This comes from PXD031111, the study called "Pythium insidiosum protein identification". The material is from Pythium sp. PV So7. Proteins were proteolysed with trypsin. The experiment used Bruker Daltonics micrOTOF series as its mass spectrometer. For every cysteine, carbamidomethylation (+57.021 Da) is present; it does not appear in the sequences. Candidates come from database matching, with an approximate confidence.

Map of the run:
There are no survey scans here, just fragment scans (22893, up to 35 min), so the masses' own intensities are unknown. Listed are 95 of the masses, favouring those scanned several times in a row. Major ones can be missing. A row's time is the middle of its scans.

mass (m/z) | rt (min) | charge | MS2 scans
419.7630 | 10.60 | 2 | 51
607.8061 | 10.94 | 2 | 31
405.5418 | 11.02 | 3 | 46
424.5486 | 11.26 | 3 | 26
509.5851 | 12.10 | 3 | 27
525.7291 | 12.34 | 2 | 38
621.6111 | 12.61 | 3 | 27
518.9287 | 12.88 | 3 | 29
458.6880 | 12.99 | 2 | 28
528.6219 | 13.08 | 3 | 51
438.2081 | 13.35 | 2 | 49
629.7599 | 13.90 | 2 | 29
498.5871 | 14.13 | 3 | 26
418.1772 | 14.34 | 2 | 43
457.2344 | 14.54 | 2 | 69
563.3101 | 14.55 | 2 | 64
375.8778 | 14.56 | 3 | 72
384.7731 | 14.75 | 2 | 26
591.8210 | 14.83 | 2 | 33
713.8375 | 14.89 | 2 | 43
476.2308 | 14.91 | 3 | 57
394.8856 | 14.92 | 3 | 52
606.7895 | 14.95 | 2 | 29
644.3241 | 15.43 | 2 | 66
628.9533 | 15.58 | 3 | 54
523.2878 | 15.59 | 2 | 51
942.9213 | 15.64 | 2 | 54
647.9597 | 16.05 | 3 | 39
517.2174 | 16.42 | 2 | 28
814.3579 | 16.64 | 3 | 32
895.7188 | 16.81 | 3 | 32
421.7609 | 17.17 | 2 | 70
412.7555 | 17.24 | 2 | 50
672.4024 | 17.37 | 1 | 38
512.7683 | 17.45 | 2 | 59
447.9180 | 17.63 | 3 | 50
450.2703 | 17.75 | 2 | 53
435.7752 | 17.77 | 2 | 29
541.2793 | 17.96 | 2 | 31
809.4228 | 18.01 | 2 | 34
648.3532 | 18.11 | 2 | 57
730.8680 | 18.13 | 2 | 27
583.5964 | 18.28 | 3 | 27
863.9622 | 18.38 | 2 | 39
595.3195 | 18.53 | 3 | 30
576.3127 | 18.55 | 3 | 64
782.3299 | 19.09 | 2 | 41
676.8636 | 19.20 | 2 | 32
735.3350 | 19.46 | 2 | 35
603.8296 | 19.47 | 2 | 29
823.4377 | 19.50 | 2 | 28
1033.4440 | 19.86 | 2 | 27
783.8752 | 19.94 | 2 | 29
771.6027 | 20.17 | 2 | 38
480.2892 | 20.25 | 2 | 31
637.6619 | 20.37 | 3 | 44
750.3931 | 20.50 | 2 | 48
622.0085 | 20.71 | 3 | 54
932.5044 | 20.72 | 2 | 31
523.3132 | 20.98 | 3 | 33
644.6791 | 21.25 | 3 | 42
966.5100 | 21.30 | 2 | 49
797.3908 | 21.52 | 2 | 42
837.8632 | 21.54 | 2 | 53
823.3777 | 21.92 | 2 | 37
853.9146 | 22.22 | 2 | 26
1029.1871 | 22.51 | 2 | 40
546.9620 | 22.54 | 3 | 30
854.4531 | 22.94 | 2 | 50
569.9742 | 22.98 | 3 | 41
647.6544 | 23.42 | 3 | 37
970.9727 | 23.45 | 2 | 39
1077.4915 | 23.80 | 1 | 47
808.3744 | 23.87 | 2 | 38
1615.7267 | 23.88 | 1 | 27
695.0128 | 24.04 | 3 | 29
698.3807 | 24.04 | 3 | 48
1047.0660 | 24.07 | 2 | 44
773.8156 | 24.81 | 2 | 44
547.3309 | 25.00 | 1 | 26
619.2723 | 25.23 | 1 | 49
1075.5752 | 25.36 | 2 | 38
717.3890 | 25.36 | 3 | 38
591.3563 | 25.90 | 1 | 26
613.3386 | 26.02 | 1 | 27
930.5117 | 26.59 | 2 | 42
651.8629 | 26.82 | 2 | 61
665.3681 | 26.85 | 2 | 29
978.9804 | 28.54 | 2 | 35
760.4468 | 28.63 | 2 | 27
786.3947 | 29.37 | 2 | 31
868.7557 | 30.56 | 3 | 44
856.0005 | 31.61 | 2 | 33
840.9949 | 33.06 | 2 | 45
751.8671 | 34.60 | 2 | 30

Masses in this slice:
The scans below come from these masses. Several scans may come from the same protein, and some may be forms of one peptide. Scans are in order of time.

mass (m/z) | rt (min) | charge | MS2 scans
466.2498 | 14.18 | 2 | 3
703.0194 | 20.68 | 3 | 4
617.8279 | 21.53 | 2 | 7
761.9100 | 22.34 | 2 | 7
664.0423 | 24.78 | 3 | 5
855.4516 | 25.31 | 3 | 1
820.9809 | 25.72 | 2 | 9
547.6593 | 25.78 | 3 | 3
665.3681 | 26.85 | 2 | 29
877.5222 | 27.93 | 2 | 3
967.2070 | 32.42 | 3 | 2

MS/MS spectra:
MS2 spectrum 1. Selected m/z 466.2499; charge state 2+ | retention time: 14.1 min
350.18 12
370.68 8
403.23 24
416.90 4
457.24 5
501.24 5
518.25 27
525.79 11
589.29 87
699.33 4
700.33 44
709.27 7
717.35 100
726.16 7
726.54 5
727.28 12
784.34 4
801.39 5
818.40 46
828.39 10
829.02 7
Likeliest peptide: LTQADIDR
Est. probability: 99%
Alternative assignments: none close
From: Chaperone DnaK (P43SY_007413, A0AAD5LZH1, Pythium insidiosum)
Assigned peaks: [(403.23, "y3"), (457.24, "prec-H2O++"), (518.25, "y4"), (589.29, "y5"), (699.33, "y6-H2O"), (717.35, "y6"), (818.40, "y7")]

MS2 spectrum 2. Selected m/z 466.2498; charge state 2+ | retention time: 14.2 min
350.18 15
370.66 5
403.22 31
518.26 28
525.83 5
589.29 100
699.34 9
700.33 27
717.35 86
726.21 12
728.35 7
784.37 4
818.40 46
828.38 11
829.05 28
The same precursor as scan 1 and at about the same time. Shared peaks include that scan's y3, y4, y5, y6 and y7.
Likeliest peptide: LTQADIDR
Est. probability: 99%
Alternative assignments: none close
From: Chaperone DnaK (P43SY_007413, A0AAD5LZH1, Pythium insidiosum)
Assigned peaks: [(350.18, "y6-H2O++"), (403.22, "y3"), (518.26, "y4"), (589.29, "y5"), (699.34, "y6-H2O"), (700.33, "y6-NH3"), (717.35, "y6"), (818.40, "y7")]

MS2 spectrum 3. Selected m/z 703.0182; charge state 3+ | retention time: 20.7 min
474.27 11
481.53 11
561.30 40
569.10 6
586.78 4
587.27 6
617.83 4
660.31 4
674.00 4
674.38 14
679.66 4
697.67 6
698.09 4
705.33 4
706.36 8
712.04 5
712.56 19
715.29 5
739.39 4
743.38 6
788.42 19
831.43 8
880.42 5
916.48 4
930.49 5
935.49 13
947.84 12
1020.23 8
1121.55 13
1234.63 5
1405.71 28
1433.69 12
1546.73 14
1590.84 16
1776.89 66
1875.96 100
Likeliest peptide: ACVDANNKLGEFNISGIER
Est. probability: 99%
Alternative assignments: none close
From: Chaperone DnaK (P43SY_007413, A0AAD5LZH1, Pythium insidiosum)
Assigned peaks: [(474.27, "y4"), (561.30, "y5"), (586.78, "b11++"), (617.83, "y11++"), (660.31, "b12++"), (674.38, "y6"), (788.42, "y7"), (831.43, "y15++"), (880.42, "y16-NH3++"), (935.49, "y8"), (1121.55, "y10"), (1234.63, "y11"), (1546.73, "b14"), (1590.84, "y14"), (1776.89, "y16"), (1875.96, "y17")]

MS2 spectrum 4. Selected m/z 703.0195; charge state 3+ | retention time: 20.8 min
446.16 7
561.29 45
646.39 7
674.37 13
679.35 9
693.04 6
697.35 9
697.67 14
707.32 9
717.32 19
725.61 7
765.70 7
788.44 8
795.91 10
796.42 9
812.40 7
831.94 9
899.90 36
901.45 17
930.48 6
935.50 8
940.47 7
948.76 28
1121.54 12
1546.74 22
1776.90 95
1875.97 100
Same precursor as scan 3 and at about the same time. Recurring here: that scan's b14, y5, y7, y8, y10, y16 and y17.
Likeliest peptide: ACVDANNKLGEFNISGIER
Est. probability: 90%
Alternative assignments: none close
From: Chaperone DnaK (P43SY_007413, A0AAD5LZH1, Pythium insidiosum)
Assigned peaks: [(561.29, "y5"), (697.35, "prec-NH3+++"), (697.67, "prec-NH3+++ iso1"), (717.32, "b13++"), (788.44, "y7"), (795.91, "y14++"), (935.50, "y8"), (1121.54, "y10"), (1546.74, "b14"), (1776.90, "y16"), (1875.97, "y17")]

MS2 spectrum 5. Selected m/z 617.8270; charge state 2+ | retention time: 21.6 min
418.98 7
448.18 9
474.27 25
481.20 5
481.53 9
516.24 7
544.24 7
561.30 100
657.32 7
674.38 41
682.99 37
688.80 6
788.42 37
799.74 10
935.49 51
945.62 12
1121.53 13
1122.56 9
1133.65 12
Compared with scan 3, this peptide measures about 872.39 Da lighter. Recurring here: scan 3's y5, y6, y7 and y8.
Likeliest peptide: LGEFNISGIER
Est. probability: 99%
Alternative assignments: none close
From: Chaperone DnaK (P43SY_007413, A0AAD5LZH1, Pythium insidiosum)
Assigned peaks: [(448.18, "internal GEFN"), (544.24, "b5-NH3"), (561.30, "y5"), (657.32, "b6-NH3"), (674.38, "y6"), (788.42, "y7"), (935.49, "y8")]

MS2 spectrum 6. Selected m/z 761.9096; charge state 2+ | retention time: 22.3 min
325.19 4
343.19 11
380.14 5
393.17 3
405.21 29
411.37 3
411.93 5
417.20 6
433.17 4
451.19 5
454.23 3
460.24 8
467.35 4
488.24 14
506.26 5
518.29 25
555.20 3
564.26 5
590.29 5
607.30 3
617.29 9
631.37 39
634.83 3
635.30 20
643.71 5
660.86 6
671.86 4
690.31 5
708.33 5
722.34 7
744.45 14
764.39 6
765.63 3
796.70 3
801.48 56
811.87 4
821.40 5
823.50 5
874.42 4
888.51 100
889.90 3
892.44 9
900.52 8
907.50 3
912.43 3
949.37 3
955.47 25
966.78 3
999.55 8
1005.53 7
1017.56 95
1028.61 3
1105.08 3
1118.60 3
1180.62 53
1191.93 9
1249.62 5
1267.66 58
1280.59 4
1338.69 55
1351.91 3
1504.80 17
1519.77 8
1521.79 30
Likeliest peptide: no reliable match

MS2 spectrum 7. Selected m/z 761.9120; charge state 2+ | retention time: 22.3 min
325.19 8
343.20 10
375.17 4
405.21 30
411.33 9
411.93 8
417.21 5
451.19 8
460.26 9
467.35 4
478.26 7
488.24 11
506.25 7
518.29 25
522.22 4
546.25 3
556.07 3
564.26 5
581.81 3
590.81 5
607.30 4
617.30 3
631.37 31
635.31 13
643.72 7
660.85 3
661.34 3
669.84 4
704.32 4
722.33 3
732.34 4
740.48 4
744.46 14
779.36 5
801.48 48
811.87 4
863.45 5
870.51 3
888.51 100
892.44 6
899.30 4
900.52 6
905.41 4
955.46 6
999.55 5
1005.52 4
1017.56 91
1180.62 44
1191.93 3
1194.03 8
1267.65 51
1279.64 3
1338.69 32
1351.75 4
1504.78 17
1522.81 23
Likeliest peptide: none found

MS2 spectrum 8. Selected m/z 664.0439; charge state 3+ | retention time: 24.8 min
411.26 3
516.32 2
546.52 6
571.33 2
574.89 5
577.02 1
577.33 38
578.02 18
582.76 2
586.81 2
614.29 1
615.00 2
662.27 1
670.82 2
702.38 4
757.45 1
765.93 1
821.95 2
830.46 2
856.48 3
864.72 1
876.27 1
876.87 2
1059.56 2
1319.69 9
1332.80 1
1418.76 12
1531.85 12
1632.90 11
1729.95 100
Likeliest peptide: FIPTLVFLNDKGEIVER
Est. probability: 99%
Alternative assignments: none close
From: protein-disulfide reductase (P43SY_005178, A0AAD5LJ82, Pythium insidiosum)
Assigned peaks: [(411.26, "internal PTLV"), (516.32, "y4"), (586.81, "y10++"), (702.38, "y6"), (830.46, "y7"), (856.48, "y15-H2O++"), (1059.56, "y9"), (1319.69, "y11"), (1418.76, "y12"), (1531.85, "y13"), (1632.90, "y14"), (1729.95, "y15")]

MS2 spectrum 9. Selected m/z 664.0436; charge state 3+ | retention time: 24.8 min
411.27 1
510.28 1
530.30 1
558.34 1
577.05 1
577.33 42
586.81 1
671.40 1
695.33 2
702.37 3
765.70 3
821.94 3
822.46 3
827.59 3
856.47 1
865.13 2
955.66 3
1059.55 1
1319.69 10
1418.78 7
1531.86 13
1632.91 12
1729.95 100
The same precursor as scan 8 and at about the same time. The peaks in common include that scan's y6, y9, y10++, y11, y12, y13, y14 and y15.
Likeliest peptide: FIPTLVFLNDKGEIVER
Est. probability: 99%
Alternative assignments: none close
From: protein-disulfide reductase (P43SY_005178, A0AAD5LJ82, Pythium insidiosum)
Assigned peaks: [(577.33, "y15+++"), (586.81, "y10++"), (671.40, "b6"), (702.37, "y6"), (856.47, "y15-H2O++"), (1059.55, "y9"), (1319.69, "y11"), (1418.78, "y12"), (1531.86, "y13"), (1632.91, "y14"), (1729.95, "y15")]

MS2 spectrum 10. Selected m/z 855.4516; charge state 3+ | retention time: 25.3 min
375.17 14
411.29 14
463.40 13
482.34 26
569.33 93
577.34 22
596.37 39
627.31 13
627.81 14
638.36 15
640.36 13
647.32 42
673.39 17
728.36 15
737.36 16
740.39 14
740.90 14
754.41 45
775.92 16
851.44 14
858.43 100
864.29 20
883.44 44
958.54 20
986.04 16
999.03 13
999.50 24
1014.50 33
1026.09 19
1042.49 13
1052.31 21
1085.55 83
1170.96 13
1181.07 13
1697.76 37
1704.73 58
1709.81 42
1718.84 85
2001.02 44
Likeliest peptide: VLVVANPANTNCLIAMENAPSIPR
Est. probability: 90%
Alternative assignments: none close
From: malate dehydrogenase (P43SY_007431, A0AAD5Q8S5, Pythium insidiosum)
Assigned peaks: [(411.29, "b4"), (482.34, "b5"), (569.33, "y5"), (596.37, "b6"), (640.36, "y6"), (754.41, "y7"), (883.44, "y8"), (1014.50, "y9"), (1085.55, "y10")]

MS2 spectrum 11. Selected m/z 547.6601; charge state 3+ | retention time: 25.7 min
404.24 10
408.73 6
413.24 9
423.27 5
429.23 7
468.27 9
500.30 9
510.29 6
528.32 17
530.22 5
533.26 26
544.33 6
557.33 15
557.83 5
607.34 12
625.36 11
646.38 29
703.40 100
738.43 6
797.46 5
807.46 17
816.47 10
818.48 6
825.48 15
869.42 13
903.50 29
Likeliest peptide: LVDVTPLSLGIETVGK
Est. probability: 90%
Alternative assignments: none close
From: Chaperone DnaK (P43SY_007413, A0AAD5LZH1, Pythium insidiosum)
Assigned peaks: [(500.30, "y10-NH3++"), (510.29, "b5-H2O"), (557.33, "y11++"), (607.34, "b6-H2O"), (625.36, "b6"), (646.38, "y6"), (703.40, "y7"), (738.43, "b7"), (807.46, "b8-H2O"), (816.47, "y8"), (825.48, "b8"), (903.50, "y9")]

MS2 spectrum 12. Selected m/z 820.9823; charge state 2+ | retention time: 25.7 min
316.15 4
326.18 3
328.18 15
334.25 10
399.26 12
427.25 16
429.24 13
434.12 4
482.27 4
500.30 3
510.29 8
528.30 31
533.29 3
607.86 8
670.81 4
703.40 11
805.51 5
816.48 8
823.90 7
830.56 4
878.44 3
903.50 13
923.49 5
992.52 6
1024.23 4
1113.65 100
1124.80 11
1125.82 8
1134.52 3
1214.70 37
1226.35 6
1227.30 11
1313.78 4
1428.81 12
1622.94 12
The same neutral mass as scan 11, at another charge and at about the same time. The peaks in common include scan 11's y7, y8 and y9.
Likeliest peptide: LVDVTPLSLGIETVGK
Est. probability: 99%
Alternative assignments: none close
From: Chaperone DnaK (P43SY_007413, A0AAD5LZH1, Pythium insidiosum)
Assigned peaks: [(316.15, "internal DVT"), (328.18, "b3"), (399.26, "a4"), (427.25, "b4"), (500.30, "a5"), (510.29, "b5-H2O"), (528.30, "b5"), (533.29, "y5"), (607.86, "y12++"), (703.40, "y7"), (816.48, "y8"), (903.50, "y9"), (1113.65, "y11"), (1214.70, "y12"), (1313.78, "y13"), (1428.81, "y14")]

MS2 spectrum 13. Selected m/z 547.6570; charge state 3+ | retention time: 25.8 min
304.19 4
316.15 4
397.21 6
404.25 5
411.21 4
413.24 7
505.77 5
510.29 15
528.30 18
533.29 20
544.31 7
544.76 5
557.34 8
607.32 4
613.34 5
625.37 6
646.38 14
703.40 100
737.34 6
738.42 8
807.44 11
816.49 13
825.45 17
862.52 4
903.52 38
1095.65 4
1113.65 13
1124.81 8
The same neutral mass as scan 12, at another charge and at about the same time. The peaks in common include that scan's b5, y5, y7, y8, y9 and y11.
Likeliest peptide: LVDVTPLSLGIETVGK
Est. probability: 90%
Alternative assignments: none close
From: Chaperone DnaK (P43SY_007413, A0AAD5LZH1, Pythium insidiosum)
Assigned peaks: [(316.15, "internal DVT"), (404.25, "y4"), (510.29, "b5-H2O"), (528.30, "b5"), (533.29, "y5"), (646.38, "y6"), (703.40, "y7"), (816.49, "y8"), (903.52, "y9"), (1095.65, "y11-H2O"), (1113.65, "y11")]

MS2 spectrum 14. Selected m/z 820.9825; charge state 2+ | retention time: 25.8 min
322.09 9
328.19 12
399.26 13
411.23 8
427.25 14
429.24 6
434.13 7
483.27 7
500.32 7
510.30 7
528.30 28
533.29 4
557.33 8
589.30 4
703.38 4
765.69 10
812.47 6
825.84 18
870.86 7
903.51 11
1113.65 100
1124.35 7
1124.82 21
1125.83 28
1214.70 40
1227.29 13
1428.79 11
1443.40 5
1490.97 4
Same precursor as scan 12 and at about the same time. Recurring here: scan 12's b3, b4, b5, y5, y9, y11, y12 and y14.
Likeliest peptide: LVDVTPLSLGIETVGK
Est. probability: 90%
Alternative assignments: none close
From: Chaperone DnaK (P43SY_007413, A0AAD5LZH1, Pythium insidiosum)
Assigned peaks: [(328.19, "b3"), (399.26, "a4"), (427.25, "b4"), (510.30, "b5-H2O"), (528.30, "b5"), (533.29, "y5"), (557.33, "y11++"), (903.51, "y9"), (1113.65, "y11"), (1214.70, "y12"), (1428.79, "y14")]

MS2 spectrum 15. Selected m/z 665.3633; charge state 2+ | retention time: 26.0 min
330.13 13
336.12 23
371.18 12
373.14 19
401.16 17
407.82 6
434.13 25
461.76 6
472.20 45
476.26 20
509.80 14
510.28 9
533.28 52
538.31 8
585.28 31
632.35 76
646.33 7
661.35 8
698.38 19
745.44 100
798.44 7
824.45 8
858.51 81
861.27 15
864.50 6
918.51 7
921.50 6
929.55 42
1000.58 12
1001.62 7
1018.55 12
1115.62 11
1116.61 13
Likeliest peptide: DVDAAILVGGFPR
Est. probability: 99%
Alternative assignments: none close
From: malate dehydrogenase (P43SY_007431, A0AAD5Q8S5, Pythium insidiosum)
Assigned peaks: [(330.13, "b3"), (401.16, "b4"), (472.20, "b5"), (476.26, "y4"), (533.28, "y5"), (585.28, "b6"), (632.35, "y6"), (698.38, "b7"), (745.44, "y7"), (858.51, "y8"), (929.55, "y9"), (1000.58, "y10"), (1115.62, "y11"), (1116.61, "y11 iso1")]

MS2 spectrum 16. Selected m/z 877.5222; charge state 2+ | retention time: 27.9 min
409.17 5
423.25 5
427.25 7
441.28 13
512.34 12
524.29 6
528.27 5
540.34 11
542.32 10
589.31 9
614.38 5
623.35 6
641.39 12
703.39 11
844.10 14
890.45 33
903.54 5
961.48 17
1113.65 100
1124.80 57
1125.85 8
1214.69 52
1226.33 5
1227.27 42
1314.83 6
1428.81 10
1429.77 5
Relative to scan 14, the neutral mass is about 113.08 Da heavier. Shared peaks include that scan's y11, y12 and y14. Shifted by that mass: scan 14's b4 to 540.34 (b5 here), b5 to 641.39 (b6 here).
Likeliest peptide: LLVDVTPLSLGIETVGK
Est. probability: 90%
Alternative assignments: none close
From: Chaperone DnaK (P43SY_007413, A0AAD5LZH1, Pythium insidiosum)
Assigned peaks: [(441.28, "b4"), (540.34, "b5"), (641.39, "b6"), (703.39, "y7"), (1113.65, "y11"), (1214.69, "y12"), (1428.81, "y14")]

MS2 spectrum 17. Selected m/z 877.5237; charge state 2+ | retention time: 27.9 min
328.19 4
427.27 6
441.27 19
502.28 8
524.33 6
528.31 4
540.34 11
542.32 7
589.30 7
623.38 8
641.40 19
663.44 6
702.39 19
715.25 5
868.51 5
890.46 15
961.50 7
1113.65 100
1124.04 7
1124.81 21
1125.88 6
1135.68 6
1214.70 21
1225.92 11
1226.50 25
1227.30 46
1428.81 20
Same precursor as scan 16 and at about the same time. Shared peaks include that scan's b4, b5, b6, y11, y12 and y14.
Likeliest peptide: LLVDVTPLSLGIETVGK
Est. probability: 90%
Alternative assignments: none close
From: Chaperone DnaK (P43SY_007413, A0AAD5LZH1, Pythium insidiosum)
Assigned peaks: [(328.19, "internal LVD"), (441.27, "b4"), (540.34, "b5"), (623.38, "b6-H2O"), (641.40, "b6"), (868.51, "prec-H2O++"), (1113.65, "y11"), (1214.70, "y12"), (1428.81, "y14")]

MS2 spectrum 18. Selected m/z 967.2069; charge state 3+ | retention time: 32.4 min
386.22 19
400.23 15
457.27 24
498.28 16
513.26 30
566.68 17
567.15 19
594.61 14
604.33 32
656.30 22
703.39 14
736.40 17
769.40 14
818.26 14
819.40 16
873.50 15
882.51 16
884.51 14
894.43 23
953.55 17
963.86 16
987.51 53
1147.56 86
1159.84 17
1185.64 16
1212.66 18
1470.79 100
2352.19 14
Likeliest peptide: VVVSGAAGQIAYSLLPLICNGLVFGPQR
Est. probability: 90%
Alternative assignments: none close
From: malate dehydrogenase (P43SY_007431, A0AAD5Q8S5, Pythium insidiosum)
Assigned peaks: [(400.23, "y3"), (604.33, "y5"), (703.39, "y6"), (873.50, "y8"), (882.51, "b10"), (953.55, "b11"), (1147.56, "y10"), (1185.64, "b13-H2O"), (1470.79, "y13")]

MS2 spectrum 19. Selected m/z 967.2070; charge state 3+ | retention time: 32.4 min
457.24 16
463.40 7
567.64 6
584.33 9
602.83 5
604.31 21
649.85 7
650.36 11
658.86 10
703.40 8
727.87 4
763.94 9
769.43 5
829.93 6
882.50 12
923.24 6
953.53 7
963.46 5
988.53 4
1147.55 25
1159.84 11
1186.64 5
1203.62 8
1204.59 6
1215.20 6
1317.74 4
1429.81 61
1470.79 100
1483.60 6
Same precursor as scan 18 and at about the same time. The peaks in common include that scan's b10, b11, y6, y10 and y13.
Likeliest peptide: VVVSGAAGQIAYSLLPLICNGLVFGPQR
Est. probability: 90%
Alternative assignments: none close
From: malate dehydrogenase (P43SY_007431, A0AAD5Q8S5, Pythium insidiosum)
Assigned peaks: [(457.24, "y4"), (584.33, "b7"), (604.31, "y5"), (703.40, "y6"), (769.43, "b9"), (882.50, "b10"), (953.53, "b11"), (1147.55, "y10"), (1203.62, "b13"), (1429.81, "b15"), (1470.79, "y13")]

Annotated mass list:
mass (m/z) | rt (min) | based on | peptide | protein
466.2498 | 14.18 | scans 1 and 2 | LTQADIDR | Chaperone DnaK (A0AAD5LZH1)
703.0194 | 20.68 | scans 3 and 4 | ACVDANNKLGEFNISGIER | Chaperone DnaK (A0AAD5LZH1)
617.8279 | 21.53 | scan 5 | LGEFNISGIER | Chaperone DnaK (A0AAD5LZH1)
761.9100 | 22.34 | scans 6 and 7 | unknown | -
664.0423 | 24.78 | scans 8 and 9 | FIPTLVFLNDKGEIVER | protein-disulfide reductase (A0AAD5LJ82)
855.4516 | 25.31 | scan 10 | VLVVANPANTNCLIAMENAPSIPR | malate dehydrogenase (A0AAD5Q8S5)
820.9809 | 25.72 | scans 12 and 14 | LVDVTPLSLGIETVGK | Chaperone DnaK (A0AAD5LZH1)
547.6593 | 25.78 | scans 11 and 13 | LVDVTPLSLGIETVGK | Chaperone DnaK (A0AAD5LZH1)
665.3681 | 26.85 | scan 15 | DVDAAILVGGFPR | malate dehydrogenase (A0AAD5Q8S5)
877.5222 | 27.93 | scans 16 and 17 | LLVDVTPLSLGIETVGK | Chaperone DnaK (A0AAD5LZH1)
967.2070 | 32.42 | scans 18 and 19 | VVVSGAAGQIAYSLLPLICNGLVFGPQR | malate dehydrogenase (A0AAD5Q8S5)

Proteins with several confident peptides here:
- Scans 1, 2, 3, 4, 5, 11, 12, 13, 14, 16 and 17: 5 peptides of Chaperone DnaK (P43SY_007413, A0AAD5LZH1, Pythium insidiosum). These scans cover residues 583-599, 639-657 and 701-708 of its 787 residues.
- Scans 10, 15, 18 and 19: 3 peptides of malate dehydrogenase (P43SY_007431, A0AAD5Q8S5, Pythium insidiosum). These scans cover residues 6-33, 79-91 and 125-148 of its 348 residues.